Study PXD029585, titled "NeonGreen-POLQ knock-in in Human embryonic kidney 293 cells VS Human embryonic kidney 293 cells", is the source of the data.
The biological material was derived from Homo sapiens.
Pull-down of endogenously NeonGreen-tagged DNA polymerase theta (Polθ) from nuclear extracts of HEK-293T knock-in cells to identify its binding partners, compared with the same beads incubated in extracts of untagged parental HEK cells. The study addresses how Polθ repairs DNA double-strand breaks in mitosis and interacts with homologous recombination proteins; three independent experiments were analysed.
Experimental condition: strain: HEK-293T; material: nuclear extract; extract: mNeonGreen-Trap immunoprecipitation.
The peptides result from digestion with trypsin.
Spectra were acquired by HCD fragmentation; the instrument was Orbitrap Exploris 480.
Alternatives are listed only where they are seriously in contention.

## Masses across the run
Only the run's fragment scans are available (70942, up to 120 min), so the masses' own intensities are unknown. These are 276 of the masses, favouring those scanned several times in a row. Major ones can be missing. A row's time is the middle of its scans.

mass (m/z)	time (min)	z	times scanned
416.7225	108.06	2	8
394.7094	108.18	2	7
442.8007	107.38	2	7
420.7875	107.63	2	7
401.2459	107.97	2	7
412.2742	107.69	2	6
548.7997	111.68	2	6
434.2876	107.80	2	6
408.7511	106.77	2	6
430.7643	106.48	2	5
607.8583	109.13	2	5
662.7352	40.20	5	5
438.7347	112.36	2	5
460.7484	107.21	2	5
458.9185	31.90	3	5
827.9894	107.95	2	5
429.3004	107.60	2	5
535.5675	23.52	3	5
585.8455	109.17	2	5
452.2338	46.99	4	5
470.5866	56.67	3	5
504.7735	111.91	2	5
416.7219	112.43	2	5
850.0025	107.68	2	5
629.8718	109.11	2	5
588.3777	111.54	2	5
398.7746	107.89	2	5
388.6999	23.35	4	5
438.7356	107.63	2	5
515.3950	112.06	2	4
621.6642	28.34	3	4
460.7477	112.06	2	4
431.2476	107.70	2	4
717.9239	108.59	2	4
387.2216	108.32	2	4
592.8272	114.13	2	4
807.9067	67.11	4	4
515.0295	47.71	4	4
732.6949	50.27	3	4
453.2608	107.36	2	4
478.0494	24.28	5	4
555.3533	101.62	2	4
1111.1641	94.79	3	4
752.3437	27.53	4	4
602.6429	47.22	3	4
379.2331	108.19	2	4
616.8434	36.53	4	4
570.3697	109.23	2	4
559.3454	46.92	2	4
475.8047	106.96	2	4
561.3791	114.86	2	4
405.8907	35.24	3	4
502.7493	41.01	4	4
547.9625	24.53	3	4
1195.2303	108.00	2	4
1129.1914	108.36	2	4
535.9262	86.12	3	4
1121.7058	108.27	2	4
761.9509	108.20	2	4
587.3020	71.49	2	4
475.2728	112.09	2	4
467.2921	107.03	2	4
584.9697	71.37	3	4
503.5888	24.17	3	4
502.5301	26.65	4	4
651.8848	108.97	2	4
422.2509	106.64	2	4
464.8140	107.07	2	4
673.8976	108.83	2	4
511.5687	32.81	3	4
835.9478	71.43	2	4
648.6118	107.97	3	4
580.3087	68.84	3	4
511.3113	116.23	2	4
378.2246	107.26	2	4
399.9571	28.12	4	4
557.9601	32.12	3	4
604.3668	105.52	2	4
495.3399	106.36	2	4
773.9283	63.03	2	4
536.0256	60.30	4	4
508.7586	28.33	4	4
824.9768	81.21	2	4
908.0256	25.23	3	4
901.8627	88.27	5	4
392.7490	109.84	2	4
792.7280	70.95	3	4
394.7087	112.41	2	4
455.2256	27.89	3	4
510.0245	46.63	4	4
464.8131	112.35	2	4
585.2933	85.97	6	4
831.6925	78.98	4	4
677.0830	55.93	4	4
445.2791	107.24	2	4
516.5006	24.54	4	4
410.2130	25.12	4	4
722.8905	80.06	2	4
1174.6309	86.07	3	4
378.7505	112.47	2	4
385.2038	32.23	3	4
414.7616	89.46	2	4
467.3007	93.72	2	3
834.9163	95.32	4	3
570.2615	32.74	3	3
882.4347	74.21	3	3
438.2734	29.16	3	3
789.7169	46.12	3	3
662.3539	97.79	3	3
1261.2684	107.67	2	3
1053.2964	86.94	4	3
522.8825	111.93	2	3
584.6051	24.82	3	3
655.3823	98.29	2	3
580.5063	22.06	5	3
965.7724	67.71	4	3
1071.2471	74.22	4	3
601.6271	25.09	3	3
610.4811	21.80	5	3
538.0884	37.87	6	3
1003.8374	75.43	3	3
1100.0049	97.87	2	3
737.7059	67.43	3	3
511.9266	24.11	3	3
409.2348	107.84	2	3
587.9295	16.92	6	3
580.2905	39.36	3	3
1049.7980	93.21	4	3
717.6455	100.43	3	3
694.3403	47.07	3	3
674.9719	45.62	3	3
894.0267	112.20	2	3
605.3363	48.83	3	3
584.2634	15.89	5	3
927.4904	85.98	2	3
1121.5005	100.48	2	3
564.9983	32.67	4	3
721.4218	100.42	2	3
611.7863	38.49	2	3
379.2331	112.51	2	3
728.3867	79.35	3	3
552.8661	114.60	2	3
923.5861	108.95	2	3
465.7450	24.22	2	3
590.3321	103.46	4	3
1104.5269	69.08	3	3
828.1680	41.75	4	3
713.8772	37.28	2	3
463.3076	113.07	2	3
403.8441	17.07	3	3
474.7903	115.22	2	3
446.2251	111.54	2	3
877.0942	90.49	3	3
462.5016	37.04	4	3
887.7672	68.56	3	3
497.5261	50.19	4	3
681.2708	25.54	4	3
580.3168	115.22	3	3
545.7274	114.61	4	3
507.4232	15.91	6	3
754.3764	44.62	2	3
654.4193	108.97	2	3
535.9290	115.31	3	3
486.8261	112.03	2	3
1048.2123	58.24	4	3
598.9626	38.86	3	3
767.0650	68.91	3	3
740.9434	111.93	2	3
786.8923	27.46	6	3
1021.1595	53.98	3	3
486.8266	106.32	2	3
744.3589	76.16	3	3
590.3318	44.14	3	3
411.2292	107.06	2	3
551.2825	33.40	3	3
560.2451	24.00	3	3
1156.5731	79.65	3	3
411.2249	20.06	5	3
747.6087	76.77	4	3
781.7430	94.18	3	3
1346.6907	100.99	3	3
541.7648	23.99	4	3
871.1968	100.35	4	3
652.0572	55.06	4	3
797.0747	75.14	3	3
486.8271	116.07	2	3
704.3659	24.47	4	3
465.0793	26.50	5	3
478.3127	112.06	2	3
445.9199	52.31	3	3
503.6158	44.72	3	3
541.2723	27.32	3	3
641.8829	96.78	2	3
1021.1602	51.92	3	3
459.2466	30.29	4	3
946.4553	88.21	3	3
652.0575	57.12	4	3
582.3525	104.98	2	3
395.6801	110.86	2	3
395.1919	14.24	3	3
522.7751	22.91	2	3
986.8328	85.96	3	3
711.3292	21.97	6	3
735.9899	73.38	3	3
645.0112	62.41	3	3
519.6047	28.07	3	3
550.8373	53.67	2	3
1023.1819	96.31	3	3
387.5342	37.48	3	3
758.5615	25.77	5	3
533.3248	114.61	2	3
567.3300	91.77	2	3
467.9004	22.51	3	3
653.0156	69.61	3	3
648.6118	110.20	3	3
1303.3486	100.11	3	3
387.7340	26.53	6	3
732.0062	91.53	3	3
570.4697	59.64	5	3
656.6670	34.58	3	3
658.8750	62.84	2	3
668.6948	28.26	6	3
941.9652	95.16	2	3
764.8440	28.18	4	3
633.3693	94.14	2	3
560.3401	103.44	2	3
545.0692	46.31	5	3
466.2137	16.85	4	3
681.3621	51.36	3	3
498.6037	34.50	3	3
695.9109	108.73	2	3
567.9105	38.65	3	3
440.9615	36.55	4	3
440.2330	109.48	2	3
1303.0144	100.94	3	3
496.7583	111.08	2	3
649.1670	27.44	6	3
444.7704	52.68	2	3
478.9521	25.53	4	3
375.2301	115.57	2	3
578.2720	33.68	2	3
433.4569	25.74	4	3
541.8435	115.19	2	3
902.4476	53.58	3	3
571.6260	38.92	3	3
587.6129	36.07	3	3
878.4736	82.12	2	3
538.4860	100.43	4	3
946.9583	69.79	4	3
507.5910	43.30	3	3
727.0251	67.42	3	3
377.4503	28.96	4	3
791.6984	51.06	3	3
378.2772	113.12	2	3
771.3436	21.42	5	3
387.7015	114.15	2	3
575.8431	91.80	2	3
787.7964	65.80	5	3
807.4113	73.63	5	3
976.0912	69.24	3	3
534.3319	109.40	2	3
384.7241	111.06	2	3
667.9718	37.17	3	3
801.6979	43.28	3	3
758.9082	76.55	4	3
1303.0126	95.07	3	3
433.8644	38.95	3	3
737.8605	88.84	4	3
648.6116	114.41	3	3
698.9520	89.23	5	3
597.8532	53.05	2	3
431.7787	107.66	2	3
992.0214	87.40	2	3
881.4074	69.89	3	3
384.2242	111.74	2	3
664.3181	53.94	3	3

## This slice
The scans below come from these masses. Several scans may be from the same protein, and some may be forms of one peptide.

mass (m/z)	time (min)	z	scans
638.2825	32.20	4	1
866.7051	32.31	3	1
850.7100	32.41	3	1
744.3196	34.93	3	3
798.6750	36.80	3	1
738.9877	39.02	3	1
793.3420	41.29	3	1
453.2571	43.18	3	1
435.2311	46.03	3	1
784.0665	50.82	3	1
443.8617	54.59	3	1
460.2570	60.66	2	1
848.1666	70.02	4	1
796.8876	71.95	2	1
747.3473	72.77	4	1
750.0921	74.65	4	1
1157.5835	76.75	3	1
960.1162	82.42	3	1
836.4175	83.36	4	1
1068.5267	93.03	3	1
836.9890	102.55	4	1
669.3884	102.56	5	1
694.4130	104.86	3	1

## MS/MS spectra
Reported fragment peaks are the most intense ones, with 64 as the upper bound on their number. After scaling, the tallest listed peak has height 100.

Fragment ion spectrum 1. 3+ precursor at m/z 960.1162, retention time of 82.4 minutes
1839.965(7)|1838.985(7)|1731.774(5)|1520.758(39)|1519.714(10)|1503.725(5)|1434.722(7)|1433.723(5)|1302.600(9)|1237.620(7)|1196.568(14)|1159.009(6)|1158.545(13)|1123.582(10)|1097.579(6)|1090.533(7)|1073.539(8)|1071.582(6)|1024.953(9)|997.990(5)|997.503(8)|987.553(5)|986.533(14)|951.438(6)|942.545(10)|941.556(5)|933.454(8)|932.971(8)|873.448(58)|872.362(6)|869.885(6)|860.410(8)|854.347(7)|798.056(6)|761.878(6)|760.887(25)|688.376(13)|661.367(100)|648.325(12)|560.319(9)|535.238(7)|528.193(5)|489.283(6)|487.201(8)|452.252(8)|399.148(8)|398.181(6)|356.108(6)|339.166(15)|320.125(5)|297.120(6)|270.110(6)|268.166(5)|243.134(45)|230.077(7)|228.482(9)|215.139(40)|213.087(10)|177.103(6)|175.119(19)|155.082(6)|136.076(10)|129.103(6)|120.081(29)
Fragment assignments: 175.119 [y1]; 661.367 [y5]; 873.448 [y7]; 986.533 [y8]; 1123.582 [y9]; 1237.620 [y10]; 1520.758 [y12]; 760.887 [y12(2+)]; 932.971 [y16(2+)]; 997.503 [y17(2+)]; 1090.533 [y19(2+)]; 1196.568 [y21(2+)]; 243.134 [b2]; 487.201 [b4]; 1503.725 [y12-17]; 215.139 [a2]; 213.087 [internal DP]; 270.110 [internal PDG]; 398.181 [internal PWN]; 528.193 [internal PDGEE]; 535.238 [internal PWNH]; 648.325 [internal PWNHL]; 120.081 [Imm-F]
Ranking:
#1 LEEDPDGEEGSSIPWNHLPDPEIFR - 90%
Source protein: Zinc finger protein 24 (ZNF24, P17028)

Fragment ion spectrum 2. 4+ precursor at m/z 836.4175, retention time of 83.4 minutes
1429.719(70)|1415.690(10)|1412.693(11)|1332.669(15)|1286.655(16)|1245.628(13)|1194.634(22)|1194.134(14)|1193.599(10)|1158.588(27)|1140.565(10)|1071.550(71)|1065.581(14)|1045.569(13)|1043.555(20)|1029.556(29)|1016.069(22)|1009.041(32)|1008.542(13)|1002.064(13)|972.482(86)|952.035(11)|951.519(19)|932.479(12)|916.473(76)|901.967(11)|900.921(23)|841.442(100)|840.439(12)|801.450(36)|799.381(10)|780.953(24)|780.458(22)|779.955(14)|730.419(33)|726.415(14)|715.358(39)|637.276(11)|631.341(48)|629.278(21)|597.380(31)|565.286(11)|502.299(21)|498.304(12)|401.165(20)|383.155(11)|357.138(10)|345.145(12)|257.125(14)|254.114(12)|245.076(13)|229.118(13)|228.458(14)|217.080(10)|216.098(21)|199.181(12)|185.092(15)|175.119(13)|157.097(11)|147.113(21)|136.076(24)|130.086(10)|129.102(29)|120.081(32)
Fragment assignments: 147.113 [y1]; 502.299 [y4]; 631.341 [y5]; 730.419 [y6]; 801.450 [y7]; 916.473 [y8]; 1029.556 [y9]; 1245.628 [y11]; 1332.669 [y12]; 1429.719 [y13]; 715.358 [y13(2+)]; 498.304 [b4]; 597.380 [b5]; 726.415 [b6]; 841.442 [b7]; 972.482 [b8]; 1071.550 [b9]; 1158.588 [b10]; 1286.655 [b11]; 1415.690 [b12]; 900.921 [b16(2+)]; 129.102 [y1-18]; 130.086 [y1-17]; 1412.693 [y13-17]; 1140.565 [b10-18]; 799.381 [b14-18(2+)]; 1043.555 [a9]; 157.097 [internal PS-28]; 185.092 [internal PS]; 216.098 [internal SQ]; 217.080 [internal SE]; 229.118 [internal EV]; 245.076 [internal ED]; 257.125 [internal AQG]; 401.165 [internal PSSE]; 629.278 [internal PSSELD]
Ranking:
#1 REVLVEDMVSQEEAQGLPSSELDAVENQLK - 99%
Source protein: Zinc finger protein 24 (ZNF24, P17028)

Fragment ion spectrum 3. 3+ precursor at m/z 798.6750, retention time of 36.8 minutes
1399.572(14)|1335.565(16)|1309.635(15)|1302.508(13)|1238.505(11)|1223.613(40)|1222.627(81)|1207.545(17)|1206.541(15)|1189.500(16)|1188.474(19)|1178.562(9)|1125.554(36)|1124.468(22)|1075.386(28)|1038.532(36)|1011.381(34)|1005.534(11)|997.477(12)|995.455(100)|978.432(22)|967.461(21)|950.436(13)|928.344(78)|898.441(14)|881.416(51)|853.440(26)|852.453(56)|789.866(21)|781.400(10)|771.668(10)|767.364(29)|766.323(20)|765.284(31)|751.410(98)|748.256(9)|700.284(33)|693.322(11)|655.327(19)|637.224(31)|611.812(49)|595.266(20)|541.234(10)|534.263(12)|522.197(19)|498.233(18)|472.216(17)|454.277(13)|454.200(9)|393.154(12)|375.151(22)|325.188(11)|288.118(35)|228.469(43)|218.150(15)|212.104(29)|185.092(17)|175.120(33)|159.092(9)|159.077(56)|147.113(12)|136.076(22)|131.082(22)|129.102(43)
Fragment assignments: 175.120 [y1]; 393.154 [y3]; 522.197 [y4]; 637.224 [y5]; 765.284 [y6]; 928.344 [y7]; 1075.386 [y8]; 1188.474 [y9]; 1302.508 [y10]; 1399.572 [y11]; 700.284 [y11(2+)]; 767.364 [b7]; 881.416 [b8]; 995.455 [b9]; 498.233 [b9(2+)]; 1206.541 [b11]; 375.151 [y3-18]; 748.256 [y6-17]; 1011.381 [y8-64]; 1124.468 [y9-64]; 1238.505 [y10-64]; 1335.565 [y11-64]; 978.432 [b9-17]; 1189.500 [b11-17]; 595.266 [b11-17(2+)]; 967.461 [a9]; 1178.562 [a11]; 325.188 [internal PNL]; 136.076 [Imm-Y]; 1207.545 [b11 M+1]
Ranking:
#1 YRTTSSANNPNLM(ox)YQDECDR - 99%
Source protein: Probable ATP-dependent RNA helicase DDX17 (DDX17, Q92841)

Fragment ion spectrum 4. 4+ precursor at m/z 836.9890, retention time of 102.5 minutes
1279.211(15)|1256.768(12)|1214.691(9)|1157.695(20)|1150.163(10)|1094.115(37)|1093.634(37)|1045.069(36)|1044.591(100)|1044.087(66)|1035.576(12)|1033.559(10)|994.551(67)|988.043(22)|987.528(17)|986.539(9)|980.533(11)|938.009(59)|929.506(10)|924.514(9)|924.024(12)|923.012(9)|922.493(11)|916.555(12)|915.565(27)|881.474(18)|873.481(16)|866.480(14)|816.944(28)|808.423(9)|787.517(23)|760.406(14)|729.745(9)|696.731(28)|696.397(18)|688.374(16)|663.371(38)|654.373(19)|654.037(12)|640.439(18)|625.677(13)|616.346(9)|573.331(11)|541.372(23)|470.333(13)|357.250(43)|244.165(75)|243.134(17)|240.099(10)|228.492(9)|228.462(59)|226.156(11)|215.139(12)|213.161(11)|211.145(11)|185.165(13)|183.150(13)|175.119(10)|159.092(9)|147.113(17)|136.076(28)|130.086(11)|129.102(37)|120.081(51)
Fragment assignments: 147.113 [y1]; 244.165 [y2]; 357.250 [y3]; 470.333 [y4]; 541.372 [y5]; 640.439 [y6]; 787.517 [y7]; 915.565 [y8]; 1157.695 [y10]; 1256.768 [y11]; 1033.559 [b8]; 760.406 [b12(2+)]; 816.944 [b13(2+)]; 873.481 [b14(2+)]; 938.009 [b15(2+)]; 625.677 [b15(3+)]; 994.551 [b16(2+)]; 663.371 [b16(3+)]; 1044.087 [b17(2+)]; 696.397 [b17(3+)]; 1093.634 [b18(2+)]; 1150.163 [b19(2+)]; 1214.691 [b20(2+)]; 129.102 [y1-18]; 130.086 [y1-17]; 226.156 [y2-18]; 808.423 [b13-17(2+)]; 929.506 [b15-17(2+)]; 1035.576 [b17-17(2+)]; 183.150 [internal LP-28]; 185.165 [internal LV-28]; 211.145 [internal LP]; 213.161 [internal LV]; 215.139 [internal LE-28]; 243.134 [internal LE]; 120.081 [Imm-F]; 159.092 [Imm-W]; 696.731 [b17(3+) M+1]; 1044.591 [b17(2+) M+1]
Ranking:
#1 LWLRPETHTKEQILELVVLEQFVAILPK isolated at M+2 - 99%
Source protein: Zinc finger protein 24 (ZNF24, P17028)

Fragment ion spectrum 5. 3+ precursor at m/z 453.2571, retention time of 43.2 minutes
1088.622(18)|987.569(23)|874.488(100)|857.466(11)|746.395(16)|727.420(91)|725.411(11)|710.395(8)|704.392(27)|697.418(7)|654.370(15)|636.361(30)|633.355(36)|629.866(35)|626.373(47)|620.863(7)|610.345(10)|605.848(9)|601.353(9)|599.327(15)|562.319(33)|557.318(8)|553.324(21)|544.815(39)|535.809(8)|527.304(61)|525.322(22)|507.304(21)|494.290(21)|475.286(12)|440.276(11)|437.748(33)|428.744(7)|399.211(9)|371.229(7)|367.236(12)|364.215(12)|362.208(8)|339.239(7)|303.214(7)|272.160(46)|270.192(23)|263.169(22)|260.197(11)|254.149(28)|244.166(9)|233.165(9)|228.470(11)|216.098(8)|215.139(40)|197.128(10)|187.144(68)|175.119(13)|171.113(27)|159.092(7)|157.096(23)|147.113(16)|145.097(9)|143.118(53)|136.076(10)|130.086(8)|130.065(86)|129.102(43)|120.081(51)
Fragment assignments: 147.113 [y1]; 260.197 [y2]; 475.286 [y4]; 562.319 [y5]; 633.355 [y6]; 704.392 [y7]; 270.192 [b2]; 553.324 [b4]; 654.370 [b5]; 725.411 [b6]; 129.102 [y1-18]; 130.086 [y1-17]; 371.229 [y3-17]; 175.119 [b3-18(2+)]; 636.361 [b5-18]; 697.418 [a6]; 159.092 [Imm-W]
Ranking:
#1 RIPWTAASSQLK - 99%
Source protein: SRA stem-loop-interacting RNA-binding protein, mitochondrial (SLIRP, Q9GZT3)
Looks chimeric with: VGITLFTVSHRK/3 at m/z 453.27, with 157.096 [b2]; 303.214 [y2]; 440.276 [y3]; 527.304 [y4]; 626.373 [y5]; 727.420 [y6]; 874.488 [y7]; 987.569 [y8]; 1088.622 [y9]

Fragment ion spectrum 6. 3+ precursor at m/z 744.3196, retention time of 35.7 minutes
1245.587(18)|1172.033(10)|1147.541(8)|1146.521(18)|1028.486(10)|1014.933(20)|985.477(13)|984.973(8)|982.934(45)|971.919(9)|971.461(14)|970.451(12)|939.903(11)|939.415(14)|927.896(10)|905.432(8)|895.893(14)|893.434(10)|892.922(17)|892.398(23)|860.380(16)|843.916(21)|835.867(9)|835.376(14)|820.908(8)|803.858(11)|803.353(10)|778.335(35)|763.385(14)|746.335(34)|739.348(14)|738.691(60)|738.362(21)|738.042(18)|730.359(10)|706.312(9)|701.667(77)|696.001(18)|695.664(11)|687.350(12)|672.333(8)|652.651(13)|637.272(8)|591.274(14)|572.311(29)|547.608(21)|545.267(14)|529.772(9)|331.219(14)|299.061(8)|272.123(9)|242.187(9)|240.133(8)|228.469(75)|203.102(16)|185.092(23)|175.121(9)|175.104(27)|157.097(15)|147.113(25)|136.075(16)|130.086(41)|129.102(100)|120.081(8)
Fragment assignments: 175.121 [y1]; 331.219 [y2]; 778.335 [y12(2+)]; 927.896 [y15(2+)]; 1014.933 [y17(2+)]; 203.102 [b2]; 746.335 [y12-64(2+)]; 895.893 [y15-64(2+)]; 982.934 [y17-64(2+)]; 185.092 [b2-18]; 272.123 [b3-18]; 136.075 [Imm-Y]
Ranking:
#1 TTSSANNPNLM(ox)YQDECDRR - 90%
Source protein: Probable ATP-dependent RNA helicase DDX17 (DDX17, Q92841)

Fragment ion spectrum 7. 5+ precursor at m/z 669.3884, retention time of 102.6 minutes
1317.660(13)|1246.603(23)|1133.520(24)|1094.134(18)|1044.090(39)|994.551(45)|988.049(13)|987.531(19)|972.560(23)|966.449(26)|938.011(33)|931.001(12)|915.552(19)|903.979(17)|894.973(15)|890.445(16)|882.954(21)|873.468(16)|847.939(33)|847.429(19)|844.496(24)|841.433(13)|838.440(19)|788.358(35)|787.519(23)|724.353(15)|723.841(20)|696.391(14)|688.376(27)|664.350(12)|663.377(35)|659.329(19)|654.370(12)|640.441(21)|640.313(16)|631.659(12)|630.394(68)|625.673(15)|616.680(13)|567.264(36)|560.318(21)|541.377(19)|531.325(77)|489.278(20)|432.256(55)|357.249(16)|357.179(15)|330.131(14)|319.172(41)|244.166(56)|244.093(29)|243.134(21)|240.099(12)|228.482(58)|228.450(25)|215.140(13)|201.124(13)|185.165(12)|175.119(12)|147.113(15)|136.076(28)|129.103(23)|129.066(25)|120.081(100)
Fragment assignments: 147.113 [y1]; 244.166 [y2]; 357.249 [y3]; 541.377 [y5]; 640.441 [y6]; 787.519 [y7]; 915.552 [y8]; 938.011 [b15(2+)]; 625.673 [b15(3+)]; 994.551 [b16(2+)]; 663.377 [b16(3+)]; 1044.090 [b17(2+)]; 696.391 [b17(3+)]; 129.103 [y1-18]; 120.081 [Imm-F]
Ranking:
#1 LWLRPETHTKEQILELVVLEQFVAILPK - 90%
Source protein: Zinc finger protein 24 (ZNF24, P17028)

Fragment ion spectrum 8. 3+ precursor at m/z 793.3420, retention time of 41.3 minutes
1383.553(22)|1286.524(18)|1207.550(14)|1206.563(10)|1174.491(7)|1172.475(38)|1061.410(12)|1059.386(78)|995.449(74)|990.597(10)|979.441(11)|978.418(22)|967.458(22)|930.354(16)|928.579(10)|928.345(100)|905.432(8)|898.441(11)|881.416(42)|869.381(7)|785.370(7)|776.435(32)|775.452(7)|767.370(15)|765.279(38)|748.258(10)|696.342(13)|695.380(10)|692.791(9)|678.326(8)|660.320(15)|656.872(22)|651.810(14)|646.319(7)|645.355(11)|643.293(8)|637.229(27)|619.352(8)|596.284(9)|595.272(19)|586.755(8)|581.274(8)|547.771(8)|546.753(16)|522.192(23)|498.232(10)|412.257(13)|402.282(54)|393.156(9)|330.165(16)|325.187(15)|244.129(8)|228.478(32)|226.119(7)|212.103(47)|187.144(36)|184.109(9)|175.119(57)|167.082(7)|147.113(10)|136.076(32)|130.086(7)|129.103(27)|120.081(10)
Against scan 3, this peptide measures about 16.00 Da lighter. Recurring here: scan 3's b9(2+), b11, y1, y3, y4, y5, y6 and y7. Shifted by that mass: that scan's y8 to 1059.386, y9 to 1172.475, y10 to 1286.524, y11 to 1383.553.
Fragment assignments: 175.119 [y1]; 393.156 [y3]; 522.192 [y4]; 637.229 [y5]; 765.279 [y6]; 928.345 [y7]; 1059.386 [y8]; 1172.475 [y9]; 1286.524 [y10]; 1383.553 [y11]; 696.342 [b6]; 767.370 [b7]; 881.416 [b8]; 995.449 [b9]; 498.232 [b9(2+)]; 546.753 [b10(2+)]; 1206.563 [b11]; 660.320 [b12(2+)]; 748.258 [y6-17]; 678.326 [b6-18]; 978.418 [b9-17]; 595.272 [b11-17(2+)]; 651.810 [b12-17(2+)]; 967.458 [a9]; 184.109 [internal NP-28]; 212.103 [internal NP]; 325.187 [internal PNL]; 136.076 [Imm-Y]
Ranking:
#1 YRTTSSANNPNLMYQDECDR - 99%
Source protein: Probable ATP-dependent RNA helicase DDX17 (DDX17, Q92841)

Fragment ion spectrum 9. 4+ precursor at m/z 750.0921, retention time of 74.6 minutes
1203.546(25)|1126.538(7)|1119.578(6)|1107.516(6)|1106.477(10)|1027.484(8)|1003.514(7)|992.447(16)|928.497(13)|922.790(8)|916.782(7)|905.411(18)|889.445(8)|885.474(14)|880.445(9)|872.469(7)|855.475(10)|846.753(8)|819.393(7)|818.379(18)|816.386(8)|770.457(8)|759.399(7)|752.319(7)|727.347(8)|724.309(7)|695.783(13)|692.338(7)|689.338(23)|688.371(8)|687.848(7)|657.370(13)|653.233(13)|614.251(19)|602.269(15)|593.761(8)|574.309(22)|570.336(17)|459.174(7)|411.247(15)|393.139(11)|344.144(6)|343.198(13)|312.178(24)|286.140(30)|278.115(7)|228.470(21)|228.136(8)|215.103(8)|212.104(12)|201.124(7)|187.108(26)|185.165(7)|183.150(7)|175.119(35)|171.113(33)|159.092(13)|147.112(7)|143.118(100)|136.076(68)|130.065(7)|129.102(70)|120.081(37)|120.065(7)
Fragment assignments: 175.119 [y1]; 312.178 [y2]; 411.247 [y3]; 574.309 [y4]; 689.338 [y5]; 818.379 [y6]; 905.411 [y7]; 992.447 [y8]; 1106.477 [y9]; 1203.546 [y10]; 602.269 [y10(2+)]; 171.113 [b2]; 286.140 [b3]; 653.233 [b6]; 1126.538 [b10]; 816.386 [b14(2+)]; 593.761 [y10-17(2+)]; 143.118 [a2]; 187.108 [internal DV-28]; 212.104 [internal PN]; 215.103 [internal DV]; 228.136 [internal IN]; 278.115 [internal NY]; 344.144 [internal DVE]; 393.139 [internal NYD]; 120.081 [Imm-F]; 136.076 [Imm-Y]
Ranking:
#1 GLDVEDVKFVINYDYPNSSEDYVHR with an aluminium ion in place of three protons (+23.958 Da); the site is not settled - 90%
Source protein: Probable ATP-dependent RNA helicase DDX17 (DDX17, Q92841)

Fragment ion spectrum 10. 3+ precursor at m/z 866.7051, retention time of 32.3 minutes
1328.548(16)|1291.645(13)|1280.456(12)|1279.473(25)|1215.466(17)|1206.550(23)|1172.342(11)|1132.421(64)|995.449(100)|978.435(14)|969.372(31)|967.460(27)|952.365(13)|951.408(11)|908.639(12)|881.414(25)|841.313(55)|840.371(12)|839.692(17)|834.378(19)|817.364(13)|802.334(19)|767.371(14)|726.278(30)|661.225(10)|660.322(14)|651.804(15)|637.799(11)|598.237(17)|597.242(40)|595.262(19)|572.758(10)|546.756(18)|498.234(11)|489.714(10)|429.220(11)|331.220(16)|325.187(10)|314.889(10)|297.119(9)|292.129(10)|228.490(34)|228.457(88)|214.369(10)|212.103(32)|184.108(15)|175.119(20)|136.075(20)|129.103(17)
Against scan 3, the neutral mass is about 204.09 Da heavier. The peaks in common include scan 3's b7, b8, b9, b9(2+), b11 and y1. Moved by the same mass: that scan's y3 to 597.242 (y4 here), y4 to 726.278 (y5 here), y5 to 841.313 (y6 here), y6 to 969.372 (y7 here), y7 to 1132.421 (y8 here).
Fragment assignments: 175.119 [y1]; 331.220 [y2]; 597.242 [y4]; 726.278 [y5]; 841.313 [y6]; 969.372 [y7]; 1132.421 [y8]; 1279.473 [y9]; 802.334 [y12(2+)]; 767.371 [b7]; 881.414 [b8]; 995.449 [b9]; 498.234 [b9(2+)]; 546.756 [b10(2+)]; 1206.550 [b11]; 660.322 [b12(2+)]; 429.220 [y3-17]; 1215.466 [y9-64]; 1328.548 [y10-64]; 978.435 [b9-17]; 489.714 [b9-17(2+)]; 595.262 [b11-17(2+)]; 651.804 [b12-17(2+)]; 967.460 [a9]; 184.108 [internal NP-28]; 212.103 [internal NP]; 292.129 [internal YQ]; 325.187 [internal PNL]; 136.075 [Imm-Y]
Ranking:
#1 YRTTSSANNPNLM(ox)YQDEC(triox)DRR - 90%
Source protein: Probable ATP-dependent RNA helicase DDX17 (DDX17, Q92841)

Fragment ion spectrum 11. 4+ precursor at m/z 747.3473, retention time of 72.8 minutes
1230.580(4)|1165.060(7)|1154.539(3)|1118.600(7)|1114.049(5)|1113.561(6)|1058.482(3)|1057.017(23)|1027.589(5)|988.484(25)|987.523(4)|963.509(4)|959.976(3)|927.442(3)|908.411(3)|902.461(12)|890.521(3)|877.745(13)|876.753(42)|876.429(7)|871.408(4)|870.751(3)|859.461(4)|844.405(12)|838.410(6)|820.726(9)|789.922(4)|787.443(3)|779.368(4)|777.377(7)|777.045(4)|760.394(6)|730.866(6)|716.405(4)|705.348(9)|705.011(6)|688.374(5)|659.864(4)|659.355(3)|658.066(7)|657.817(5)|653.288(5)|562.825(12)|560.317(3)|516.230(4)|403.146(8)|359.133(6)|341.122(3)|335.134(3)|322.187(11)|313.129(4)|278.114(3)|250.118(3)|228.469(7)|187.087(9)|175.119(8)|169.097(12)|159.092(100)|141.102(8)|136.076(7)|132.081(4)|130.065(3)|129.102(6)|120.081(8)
Fragment assignments: 175.119 [y1]; 322.187 [y2]; 963.509 [y7]; 730.866 [y11(2+)]; 838.410 [y13(2+)]; 902.461 [y14(2+)]; 959.976 [y15(2+)]; 988.484 [y16(2+)]; 1057.017 [y17(2+)]; 705.011 [y17(3+)]; 1113.561 [y18(2+)]; 1165.060 [y19(2+)]; 777.045 [y19(3+)]; 1230.580 [y20(2+)]; 820.726 [y20(3+)]; 844.405 [y21(3+)]; 876.753 [y22(3+)]; 657.817 [y22(4+)]; 359.133 [b3]; 760.394 [y6-17]; 341.122 [b3-18]; 141.102 [internal PA-28]; 169.097 [internal PA]; 403.146 [internal PAMC]; 516.230 [internal PAMCI]; 653.288 [internal PAMCIH]; 120.081 [Imm-F]; 159.092 [Imm-W]; 658.066 [y22(4+) M+1]; 705.348 [y17(3+) M+1]; 777.377 [y19(3+) M+1]
Ranking:
#1 DGWPAMCIHGDKSQPERDWVLNEFR - 99%
Source protein: Probable ATP-dependent RNA helicase DDX17 (DDX17, Q92841)

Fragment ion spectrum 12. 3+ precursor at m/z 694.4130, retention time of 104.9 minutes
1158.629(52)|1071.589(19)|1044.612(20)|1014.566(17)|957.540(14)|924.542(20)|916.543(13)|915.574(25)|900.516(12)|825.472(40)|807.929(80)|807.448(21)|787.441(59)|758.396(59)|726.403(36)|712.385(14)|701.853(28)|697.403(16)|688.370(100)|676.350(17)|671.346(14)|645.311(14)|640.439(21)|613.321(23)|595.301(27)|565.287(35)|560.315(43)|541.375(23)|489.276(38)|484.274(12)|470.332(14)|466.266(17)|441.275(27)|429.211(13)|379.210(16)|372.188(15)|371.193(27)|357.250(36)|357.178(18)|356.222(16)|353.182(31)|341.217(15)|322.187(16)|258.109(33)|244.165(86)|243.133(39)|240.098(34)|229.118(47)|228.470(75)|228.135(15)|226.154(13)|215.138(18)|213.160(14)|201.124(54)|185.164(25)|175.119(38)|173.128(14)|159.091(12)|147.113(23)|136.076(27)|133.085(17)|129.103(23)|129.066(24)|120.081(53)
Compared with scan 7, this peptide measures about 1261.69 Da lighter. The peaks in common include scan 7's y1, y2, y3, y5 and y6.
Fragment assignments: 147.113 [y1]; 244.165 [y2]; 357.250 [y3]; 470.332 [y4]; 541.375 [y5]; 640.439 [y6]; 915.574 [y8]; 1044.612 [y9]; 258.109 [b2]; 371.193 [b3]; 484.274 [b4]; 613.321 [b5]; 726.403 [b6]; 825.472 [b7]; 924.542 [b8]; 129.103 [y1-18]; 226.154 [y2-18]; 240.098 [b2-18]; 353.182 [b3-18]; 466.266 [b4-18]; 120.081 [Imm-F]
Ranking:
#1 EQILELVVLEQFVAILPK - 99%
Source protein: Zinc finger protein 24 (ZNF24, P17028)

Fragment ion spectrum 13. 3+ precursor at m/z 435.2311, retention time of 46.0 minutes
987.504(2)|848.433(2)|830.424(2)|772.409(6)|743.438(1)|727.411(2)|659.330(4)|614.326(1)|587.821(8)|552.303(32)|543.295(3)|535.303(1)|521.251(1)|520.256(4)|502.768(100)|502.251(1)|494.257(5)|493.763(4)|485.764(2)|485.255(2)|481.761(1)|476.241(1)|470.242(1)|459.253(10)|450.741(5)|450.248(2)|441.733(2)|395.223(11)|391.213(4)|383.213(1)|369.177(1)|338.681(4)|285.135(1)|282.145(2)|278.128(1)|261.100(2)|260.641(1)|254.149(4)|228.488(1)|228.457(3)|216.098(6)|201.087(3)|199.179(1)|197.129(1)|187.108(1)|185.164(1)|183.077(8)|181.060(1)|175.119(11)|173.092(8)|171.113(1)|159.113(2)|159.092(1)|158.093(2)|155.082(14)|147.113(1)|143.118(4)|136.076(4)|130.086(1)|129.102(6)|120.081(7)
Fragment assignments: 175.119 [y1]; 278.128 [y2]; 391.213 [y3]; 520.256 [y4]; 338.681 [y5(2+)]; 395.223 [y6(2+)]; 459.253 [y7(2+)]; 502.768 [y8(2+)]; 552.303 [y9(2+)]; 587.821 [y10(2+)]; 201.087 [b2]; 158.093 [y1-17]; 261.100 [y2-17]; 659.330 [y5-17]; 772.409 [y6-17]; 450.248 [y7-18(2+)]; 450.741 [y7-17(2+)]; 987.504 [y8-17]; 493.763 [y8-18(2+)]; 494.257 [y8-17(2+)]; 543.295 [y9-18(2+)]; 183.077 [b2-18]; 282.145 [b3-18]; 369.177 [b4-18]; 173.092 [a2]; 143.118 [internal AV-28]; 159.113 [internal VS-28]; 171.113 [internal AV]; 187.108 [internal VS]; 216.098 [internal SQ]
Ranking:
#1 EAVSQLRELCR - 99%
Source protein: Zinc finger protein 24 (ZNF24, P17028)

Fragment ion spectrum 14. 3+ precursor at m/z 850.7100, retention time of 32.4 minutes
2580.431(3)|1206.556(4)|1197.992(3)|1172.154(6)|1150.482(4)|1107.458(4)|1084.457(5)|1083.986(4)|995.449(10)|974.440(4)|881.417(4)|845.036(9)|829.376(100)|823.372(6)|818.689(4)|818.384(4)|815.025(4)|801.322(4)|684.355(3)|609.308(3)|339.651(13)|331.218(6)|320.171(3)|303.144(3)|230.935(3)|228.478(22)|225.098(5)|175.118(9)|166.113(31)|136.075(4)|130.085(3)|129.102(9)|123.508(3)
Against scan 10, the neutral mass is about 47.99 Da lighter. The peaks in common include scan 10's b8, b9, b11, y1 and y2. Moved by the same mass: that scan's y8 to 1084.457.
Fragment assignments: 175.118 [y1]; 331.218 [y2]; 166.113 [y2(2+)]; 339.651 [y5(2+)]; 1084.457 [y8]; 320.171 [b2]; 609.308 [b5]; 881.417 [b8]; 995.449 [b9]; 1206.556 [b11]; 1107.458 [y19-17(2+)]; 303.144 [b2-17]; 829.376 [precursor-64(3+)]; 845.036 [precursor-17(3+)]; 136.075 [Imm-Y]
Ranking:
#1 YRTTSSANNPNLM(ox)YQDECDRR - 90%
Source protein: Probable ATP-dependent RNA helicase DDX17 (DDX17, Q92841)

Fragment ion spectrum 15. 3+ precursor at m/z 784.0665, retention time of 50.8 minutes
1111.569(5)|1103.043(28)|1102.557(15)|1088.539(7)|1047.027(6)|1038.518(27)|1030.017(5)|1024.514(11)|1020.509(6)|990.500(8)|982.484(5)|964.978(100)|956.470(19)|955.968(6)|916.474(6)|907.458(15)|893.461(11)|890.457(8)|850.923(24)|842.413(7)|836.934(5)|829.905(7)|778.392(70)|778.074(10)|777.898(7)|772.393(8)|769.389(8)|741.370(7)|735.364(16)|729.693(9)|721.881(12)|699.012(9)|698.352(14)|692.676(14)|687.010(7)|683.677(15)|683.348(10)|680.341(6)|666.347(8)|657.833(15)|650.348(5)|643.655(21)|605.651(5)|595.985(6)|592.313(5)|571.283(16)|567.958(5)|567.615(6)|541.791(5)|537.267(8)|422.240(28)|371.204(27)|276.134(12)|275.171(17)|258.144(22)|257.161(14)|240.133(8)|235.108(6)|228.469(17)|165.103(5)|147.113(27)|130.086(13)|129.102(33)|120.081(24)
Fragment assignments: 147.113 [y1]; 275.171 [y2]; 1111.569 [y9]; 990.500 [y16(2+)]; 1047.027 [y17(2+)]; 741.370 [b6]; 1102.557 [b9]; 1038.518 [b17(2+)]; 129.102 [y1-18]; 130.086 [y1-17]; 257.161 [y2-18]; 258.144 [y2-17]; 1103.043 [y18-17(2+)]; 1030.017 [b17-17(2+)]; 778.074 [precursor-18(3+)]; 778.392 [precursor-17(3+)]; 120.081 [Imm-F]
Ranking:
#1 QEILQEFTLHDHVREEAQK - 65%
#2 none of these - 35%
Source protein: Galactoside alpha-(1,2)-fucosyltransferase 2 (FUT2, Q10981), if the peptide is right

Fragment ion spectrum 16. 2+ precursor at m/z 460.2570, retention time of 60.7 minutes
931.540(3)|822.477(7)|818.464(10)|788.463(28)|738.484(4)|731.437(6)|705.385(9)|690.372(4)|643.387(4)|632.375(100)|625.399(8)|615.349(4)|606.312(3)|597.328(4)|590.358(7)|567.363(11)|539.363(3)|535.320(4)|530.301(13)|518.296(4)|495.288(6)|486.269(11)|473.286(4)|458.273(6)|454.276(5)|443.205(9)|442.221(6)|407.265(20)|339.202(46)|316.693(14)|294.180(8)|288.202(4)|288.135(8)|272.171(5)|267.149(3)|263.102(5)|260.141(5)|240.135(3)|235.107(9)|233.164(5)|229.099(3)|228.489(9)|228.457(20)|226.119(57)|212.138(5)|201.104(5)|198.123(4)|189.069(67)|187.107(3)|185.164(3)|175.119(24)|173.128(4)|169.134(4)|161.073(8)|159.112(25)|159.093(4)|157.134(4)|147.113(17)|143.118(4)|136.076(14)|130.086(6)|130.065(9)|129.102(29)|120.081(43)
Fragment assignments: 147.113 [y1]; 294.180 [y2]; 407.265 [y3]; 535.320 [y4]; 632.375 [y5]; 316.693 [y5(2+)]; 731.437 [y6]; 788.463 [y7]; 189.069 [b2]; 288.135 [b3]; 129.102 [y1-18]; 130.086 [y1-17]; 518.296 [y4-17]; 615.349 [y5-17]; 161.073 [a2]; 260.141 [a3]; 198.123 [internal PQ-28]; 226.119 [internal PQ]; 339.202 [internal PQI]; 486.269 [internal PQIF]; 120.081 [Imm-F]
Ranking:
#1 MGVPQIFK - 99%
Source protein: Zinc finger protein 24 (ZNF24, P17028)

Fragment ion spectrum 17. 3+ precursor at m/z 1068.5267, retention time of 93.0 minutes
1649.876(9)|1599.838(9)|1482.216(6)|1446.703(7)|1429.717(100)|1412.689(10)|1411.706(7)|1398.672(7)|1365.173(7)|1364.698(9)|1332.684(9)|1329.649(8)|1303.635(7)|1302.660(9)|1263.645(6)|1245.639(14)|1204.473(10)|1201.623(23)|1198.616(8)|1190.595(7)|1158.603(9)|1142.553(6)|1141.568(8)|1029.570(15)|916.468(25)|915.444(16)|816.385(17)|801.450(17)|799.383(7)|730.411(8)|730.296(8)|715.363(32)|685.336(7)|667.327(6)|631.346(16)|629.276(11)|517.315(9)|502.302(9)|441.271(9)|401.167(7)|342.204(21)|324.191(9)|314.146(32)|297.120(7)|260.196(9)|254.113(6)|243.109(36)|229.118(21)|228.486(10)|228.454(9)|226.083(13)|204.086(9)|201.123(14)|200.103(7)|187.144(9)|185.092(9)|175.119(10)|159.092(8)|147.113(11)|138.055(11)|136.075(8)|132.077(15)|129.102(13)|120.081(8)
Fragment assignments: 147.113 [y1]; 260.196 [y2]; 502.302 [y4]; 631.346 [y5]; 730.411 [y6]; 801.450 [y7]; 916.468 [y8]; 1029.570 [y9]; 1158.603 [y10]; 1245.639 [y11]; 1332.684 [y12]; 1429.717 [y13]; 715.363 [y13(2+)]; 1599.838 [y15]; 229.118 [b2]; 342.204 [b3]; 441.271 [b4]; 685.336 [b6]; 129.102 [y1-18]; 1141.568 [y10-17]; 1411.706 [y13-18]; 1412.689 [y13-17]; 324.191 [b3-18]; 667.327 [b6-18]; 201.123 [a2]; 185.092 [internal PS]; 200.103 [internal AQ]; 243.109 [internal NQ]; 401.167 [internal PSSE]; 629.276 [internal PSSELD]
Ranking:
#1 EVLVEDM(ox)VSQEEAQGLPSSELDAVENQLK isolated at M+1 - 85%
#2 none of these - 15%
Source protein: Zinc finger protein 24 (ZNF24, P17028)

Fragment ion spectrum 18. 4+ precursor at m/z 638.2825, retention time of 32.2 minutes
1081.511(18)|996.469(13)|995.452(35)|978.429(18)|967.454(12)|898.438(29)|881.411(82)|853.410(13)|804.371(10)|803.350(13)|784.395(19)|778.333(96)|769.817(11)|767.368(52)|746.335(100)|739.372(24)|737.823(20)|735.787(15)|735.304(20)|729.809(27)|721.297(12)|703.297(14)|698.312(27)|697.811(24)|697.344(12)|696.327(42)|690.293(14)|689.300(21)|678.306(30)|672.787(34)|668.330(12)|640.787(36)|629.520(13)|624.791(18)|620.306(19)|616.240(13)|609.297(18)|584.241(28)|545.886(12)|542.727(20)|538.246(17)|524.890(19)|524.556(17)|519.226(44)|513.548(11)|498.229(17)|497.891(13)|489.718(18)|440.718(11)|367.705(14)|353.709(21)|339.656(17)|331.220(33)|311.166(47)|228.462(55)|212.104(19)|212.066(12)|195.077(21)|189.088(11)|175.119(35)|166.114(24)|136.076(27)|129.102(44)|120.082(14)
The same neutral mass as scan 14, at another charge and at about the same time. Shared peaks include that scan's b5, b8, b9, y1, y2, y2(2+) and y5(2+).
Fragment assignments: 175.119 [y1]; 331.220 [y2]; 166.114 [y2(2+)]; 678.306 [y5]; 339.656 [y5(2+)]; 542.727 [y8(2+)]; 616.240 [y9(2+)]; 672.787 [y10(2+)]; 729.809 [y11(2+)]; 778.333 [y12(2+)]; 519.226 [y12(3+)]; 609.297 [b5]; 696.327 [b6]; 767.368 [b7]; 881.411 [b8]; 995.452 [b9]; 498.229 [b9(2+)]; 640.787 [y10-64(2+)]; 697.811 [y11-64(2+)]; 721.297 [y11-17(2+)]; 746.335 [y12-64(2+)]; 769.817 [y12-17(2+)]; 978.429 [b9-17]; 489.718 [b9-17(2+)]; 538.246 [b10-17(2+)]; 739.372 [a7]; 853.410 [a8]; 967.454 [a9]; 189.088 [internal TS]; 212.104 [internal NP]; 136.076 [Imm-Y]; 698.312 [y11-64(2+) M+1]
Ranking:
#1 YRTTSSANNPNLM(ox)YQDECDRR - 99%
Source protein: Probable ATP-dependent RNA helicase DDX17 (DDX17, Q92841)

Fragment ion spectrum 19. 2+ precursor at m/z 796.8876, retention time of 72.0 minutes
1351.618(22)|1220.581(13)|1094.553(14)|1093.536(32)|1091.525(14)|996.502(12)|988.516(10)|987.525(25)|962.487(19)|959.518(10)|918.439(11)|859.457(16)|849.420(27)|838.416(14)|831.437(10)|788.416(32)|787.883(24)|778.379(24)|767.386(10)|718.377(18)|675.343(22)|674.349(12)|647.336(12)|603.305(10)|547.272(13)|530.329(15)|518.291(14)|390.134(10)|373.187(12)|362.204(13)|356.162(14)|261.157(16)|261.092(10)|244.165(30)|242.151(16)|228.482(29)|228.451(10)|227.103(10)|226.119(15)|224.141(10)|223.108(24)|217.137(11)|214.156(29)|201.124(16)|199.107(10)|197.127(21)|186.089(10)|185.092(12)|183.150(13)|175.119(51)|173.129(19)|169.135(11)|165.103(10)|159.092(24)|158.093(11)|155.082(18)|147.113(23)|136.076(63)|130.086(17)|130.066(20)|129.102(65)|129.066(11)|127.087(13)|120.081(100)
Fragment assignments: 147.113 [y1]; 261.157 [y2]; 518.291 [y4]; 647.336 [y5]; 718.377 [y6]; 849.420 [y7]; 962.487 [y8]; 1091.525 [y9]; 1220.581 [y10]; 1351.618 [y11]; 242.151 [b2]; 373.187 [b3]; 129.102 [y1-18]; 130.086 [y1-17]; 224.141 [b2-18]; 356.162 [b3-17]; 214.156 [a2]; 787.883 [precursor-18(2+)]; 390.134 [internal MEE]
Ranking:
#1 QLMEEIMAEKENK - 99%
Source protein: Probable ATP-dependent RNA helicase DDX17 (DDX17, Q92841)

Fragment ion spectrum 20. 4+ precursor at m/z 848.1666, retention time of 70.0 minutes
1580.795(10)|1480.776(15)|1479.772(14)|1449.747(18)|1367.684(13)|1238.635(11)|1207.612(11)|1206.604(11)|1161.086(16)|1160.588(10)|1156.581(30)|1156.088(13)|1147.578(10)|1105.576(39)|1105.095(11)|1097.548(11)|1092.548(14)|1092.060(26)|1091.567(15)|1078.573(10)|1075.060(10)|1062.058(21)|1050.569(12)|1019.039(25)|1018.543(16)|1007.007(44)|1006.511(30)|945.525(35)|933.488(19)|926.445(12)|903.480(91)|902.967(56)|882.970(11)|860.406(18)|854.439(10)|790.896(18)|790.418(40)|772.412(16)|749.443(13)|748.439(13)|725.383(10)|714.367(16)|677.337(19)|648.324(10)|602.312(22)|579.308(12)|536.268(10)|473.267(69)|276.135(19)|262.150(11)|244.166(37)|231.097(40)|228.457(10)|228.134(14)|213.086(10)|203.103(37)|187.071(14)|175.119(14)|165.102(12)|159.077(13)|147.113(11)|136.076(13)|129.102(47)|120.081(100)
Fragment assignments: 175.119 [y1]; 945.525 [y7]; 473.267 [y7(2+)]; 579.308 [y9(2+)]; 854.439 [y13(2+)]; 902.967 [y14(2+)]; 602.312 [y14(3+)]; 1075.060 [y18(2+)]; 860.406 [y22(3+)]; 714.367 [b6]; 926.445 [b8]; 648.324 [internal PWNHL]; 120.081 [Imm-F]
Ranking:
#1 VKLEEDPDGEEGSSIPWNHLPDPEIFRQR - 90%
Source protein: Zinc finger protein 24 (ZNF24, P17028)
Looks chimeric with: GPHLANSILFQSSGLTNGIIEEKDIHEELPK/4 at m/z 847.44, with 147.113 [y1]; 244.166 [y2]; 677.337 [b7]; 790.418 [b8]; 1050.569 [b10]; 1479.772 [y12]

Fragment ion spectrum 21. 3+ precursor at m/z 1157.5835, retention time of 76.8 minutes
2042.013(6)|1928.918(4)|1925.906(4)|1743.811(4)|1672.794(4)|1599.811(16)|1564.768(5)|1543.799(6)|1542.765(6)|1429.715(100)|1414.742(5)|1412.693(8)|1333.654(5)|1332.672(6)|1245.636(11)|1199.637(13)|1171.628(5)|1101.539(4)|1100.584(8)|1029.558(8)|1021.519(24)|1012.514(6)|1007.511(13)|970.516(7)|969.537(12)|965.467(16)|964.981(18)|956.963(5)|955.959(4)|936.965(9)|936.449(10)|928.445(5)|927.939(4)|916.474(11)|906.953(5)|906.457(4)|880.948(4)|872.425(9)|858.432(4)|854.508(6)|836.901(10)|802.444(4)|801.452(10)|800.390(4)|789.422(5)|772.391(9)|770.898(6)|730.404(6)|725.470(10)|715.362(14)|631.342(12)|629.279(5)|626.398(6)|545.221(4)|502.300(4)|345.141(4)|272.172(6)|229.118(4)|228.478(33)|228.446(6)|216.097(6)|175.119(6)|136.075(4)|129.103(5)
Compared with scan 2, the neutral mass is about 128.09 Da heavier. Shared peaks include that scan's y6, y7, y8, y9, y11, y12, y13 and y13(2+). Moved by the same mass: that scan's b4 to 626.398 (b5 here), b5 to 725.470 (b6 here), b6 to 854.508 (b7 here), b7 to 969.537 (b8 here), b8 to 1100.584 (b9 here).
Fragment assignments: 502.300 [y4]; 631.342 [y5]; 730.404 [y6]; 801.452 [y7]; 916.474 [y8]; 1029.558 [y9]; 1245.636 [y11]; 1332.672 [y12]; 1429.715 [y13]; 715.362 [y13(2+)]; 1599.811 [y15]; 626.398 [b5]; 725.470 [b6]; 854.508 [b7]; 969.537 [b8]; 1100.584 [b9]; 1199.637 [b10]; 1414.742 [b12]; 1543.799 [b13]; 772.391 [b13(2+)]; 1672.794 [b14]; 836.901 [b14(2+)]; 872.425 [b15(2+)]; 936.449 [b16(2+)]; 1928.918 [b17]; 964.981 [b17(2+)]; 2042.013 [b18]; 1021.519 [b18(2+)]; 129.103 [y1-18]; 1012.514 [y9-17]; 1412.693 [y13-17]; 927.939 [b16-17(2+)]; 955.959 [b17-18(2+)]; 216.097 [internal SQ]; 229.118 [internal EV]; 345.141 [internal SQE]; 629.279 [internal PSSELD]; 928.445 [b16-17(2+) M+1]
Ranking:
#1 KREVLVEDMVSQEEAQGLPSSELDAVENQLK - 99%
Source protein: Zinc finger protein 24 (ZNF24, P17028)

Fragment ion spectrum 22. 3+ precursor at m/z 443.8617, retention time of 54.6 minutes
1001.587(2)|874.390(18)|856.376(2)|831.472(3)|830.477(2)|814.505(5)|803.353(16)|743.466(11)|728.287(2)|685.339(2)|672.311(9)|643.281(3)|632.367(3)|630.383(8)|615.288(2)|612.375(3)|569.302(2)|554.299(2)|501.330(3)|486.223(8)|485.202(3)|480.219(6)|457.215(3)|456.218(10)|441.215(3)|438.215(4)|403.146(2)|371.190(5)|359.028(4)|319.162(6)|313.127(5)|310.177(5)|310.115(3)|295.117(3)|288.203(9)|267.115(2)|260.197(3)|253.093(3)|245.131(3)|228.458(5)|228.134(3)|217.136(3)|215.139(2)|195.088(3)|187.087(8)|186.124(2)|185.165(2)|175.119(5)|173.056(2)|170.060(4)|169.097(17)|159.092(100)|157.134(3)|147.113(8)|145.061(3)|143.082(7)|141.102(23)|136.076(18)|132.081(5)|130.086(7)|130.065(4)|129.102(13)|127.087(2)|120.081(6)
Fragment assignments: 147.113 [y1]; 319.162 [y3]; 456.218 [y4]; 569.302 [y5]; 672.311 [y6]; 803.353 [y7]; 874.390 [y8]; 486.223 [y9(2+)]; 173.056 [b2]; 129.102 [y1-18]; 130.086 [y1-17]; 438.215 [y4-18]; 856.376 [y8-18]; 145.061 [a2]; 141.102 [internal PA-28]; 169.097 [internal PA]; 195.088 [internal HG]; 310.115 [internal HGD]; 403.146 [internal PAMC]; 485.202 [internal MCIH]; 159.092 [Imm-W]
Ranking:
#1 DGWPAMCIHGDK - 99%
Source protein: Probable ATP-dependent RNA helicase DDX17 (DDX17, Q92841)

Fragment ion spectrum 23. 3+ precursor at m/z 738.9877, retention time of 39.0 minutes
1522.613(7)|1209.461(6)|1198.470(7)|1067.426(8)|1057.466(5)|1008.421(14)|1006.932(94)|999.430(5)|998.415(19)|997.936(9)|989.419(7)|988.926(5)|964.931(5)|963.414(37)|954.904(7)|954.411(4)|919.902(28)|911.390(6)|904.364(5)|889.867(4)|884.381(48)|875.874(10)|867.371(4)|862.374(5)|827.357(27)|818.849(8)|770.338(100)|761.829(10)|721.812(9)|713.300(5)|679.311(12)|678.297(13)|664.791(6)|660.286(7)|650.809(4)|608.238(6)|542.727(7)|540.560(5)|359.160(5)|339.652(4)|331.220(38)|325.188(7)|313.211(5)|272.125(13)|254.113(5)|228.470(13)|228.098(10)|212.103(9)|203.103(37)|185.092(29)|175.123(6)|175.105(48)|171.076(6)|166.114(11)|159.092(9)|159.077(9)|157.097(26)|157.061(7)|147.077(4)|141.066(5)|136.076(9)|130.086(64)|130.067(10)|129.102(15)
Compared with scan 6, the neutral mass is about 16.00 Da lighter. The peaks in common include that scan's b2 and y2. Moved by the same mass, divided by the ion's charge: that scan's y12(2+) to 770.338, y15(2+) to 919.902, y17(2+) to 1006.932.
Fragment assignments: 331.220 [y2]; 166.114 [y2(2+)]; 678.297 [y5]; 339.652 [y5(2+)]; 542.727 [y8(2+)]; 664.791 [y10(2+)]; 721.812 [y11(2+)]; 770.338 [y12(2+)]; 827.357 [y13(2+)]; 884.381 [y14(2+)]; 919.902 [y15(2+)]; 963.414 [y16(2+)]; 1006.932 [y17(2+)]; 203.103 [b2]; 313.211 [y2-18]; 660.286 [y5-18]; 904.364 [y7-17]; 1067.426 [y8-17]; 1198.470 [y9-17]; 713.300 [y11-17(2+)]; 761.829 [y12-17(2+)]; 818.849 [y13-17(2+)]; 875.874 [y14-17(2+)]; 911.390 [y15-17(2+)]; 954.411 [y16-18(2+)]; 954.904 [y16-17(2+)]; 998.415 [y17-17(2+)]; 185.092 [b2-18]; 272.125 [b3-18]; 359.160 [b4-18]; 175.105 [a2]; 141.066 [internal SA-18]; 159.077 [internal SA]; 212.103 [internal NP]; 325.188 [internal PNL]; 136.076 [Imm-Y]
Ranking:
#1 TTSSANNPNLMYQDECDRR - 99%
Source protein: Probable ATP-dependent RNA helicase DDX17 (DDX17, Q92841)

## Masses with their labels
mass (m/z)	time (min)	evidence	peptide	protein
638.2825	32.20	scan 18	YRTTSSANNPNLM(ox)YQDECDRR	DDX17
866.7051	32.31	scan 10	YRTTSSANNPNLM(ox)YQDEC(triox)DRR	DDX17
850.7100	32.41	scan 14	YRTTSSANNPNLM(ox)YQDECDRR	DDX17
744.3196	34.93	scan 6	TTSSANNPNLM(ox)YQDECDRR	DDX17
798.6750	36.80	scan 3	YRTTSSANNPNLM(ox)YQDECDR	DDX17
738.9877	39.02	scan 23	TTSSANNPNLMYQDECDRR	DDX17
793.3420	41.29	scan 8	YRTTSSANNPNLMYQDECDR	DDX17
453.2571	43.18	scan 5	RIPWTAASSQLK	SLIRP
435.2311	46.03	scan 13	EAVSQLRELCR	ZNF24
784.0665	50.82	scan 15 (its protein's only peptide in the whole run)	QEILQEFTLHDHVREEAQK (uncertain)	FUT2, if the peptide is right (rests on one peptide)
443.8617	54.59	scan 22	DGWPAMCIHGDK	DDX17
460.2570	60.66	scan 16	MGVPQIFK	ZNF24
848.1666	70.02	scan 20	VKLEEDPDGEEGSSIPWNHLPDPEIFRQR	ZNF24
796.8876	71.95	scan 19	QLMEEIMAEKENK	DDX17
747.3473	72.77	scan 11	DGWPAMCIHGDKSQPERDWVLNEFR	DDX17
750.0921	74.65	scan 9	GLDVEDVKFVINYDYPNSSEDYVHR and an aluminium ion in place of three protons (+23.958 Da), position not fixed by the fragments	DDX17
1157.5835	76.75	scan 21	KREVLVEDMVSQEEAQGLPSSELDAVENQLK	ZNF24
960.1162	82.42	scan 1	LEEDPDGEEGSSIPWNHLPDPEIFR	ZNF24
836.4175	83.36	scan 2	REVLVEDMVSQEEAQGLPSSELDAVENQLK	ZNF24
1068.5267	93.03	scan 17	EVLVEDM(ox)VSQEEAQGLPSSELDAVENQLK isolated at M+1	ZNF24
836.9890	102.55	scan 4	LWLRPETHTKEQILELVVLEQFVAILPK isolated at M+2	ZNF24
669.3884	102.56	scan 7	LWLRPETHTKEQILELVVLEQFVAILPK	ZNF24
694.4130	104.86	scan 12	EQILELVVLEQFVAILPK	ZNF24

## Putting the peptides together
- Scans 1, 2, 4, 7, 12, 13, 16, 17, 20 and 21: 9 peptides of Zinc finger protein 24 (ZNF24, P17028). These scans cover residues 26-54, 68-106, 147-177 and 221-228 of its 368 residues.
- Scans 3, 6, 8, 9, 10, 11, 14, 18, 19, 22 and 23: 7 peptides of Probable ATP-dependent RNA helicase DDX17 (DDX17, Q92841). These scans cover residues 408-420, 441-465, 481-505 and 567-587 of its 729 residues.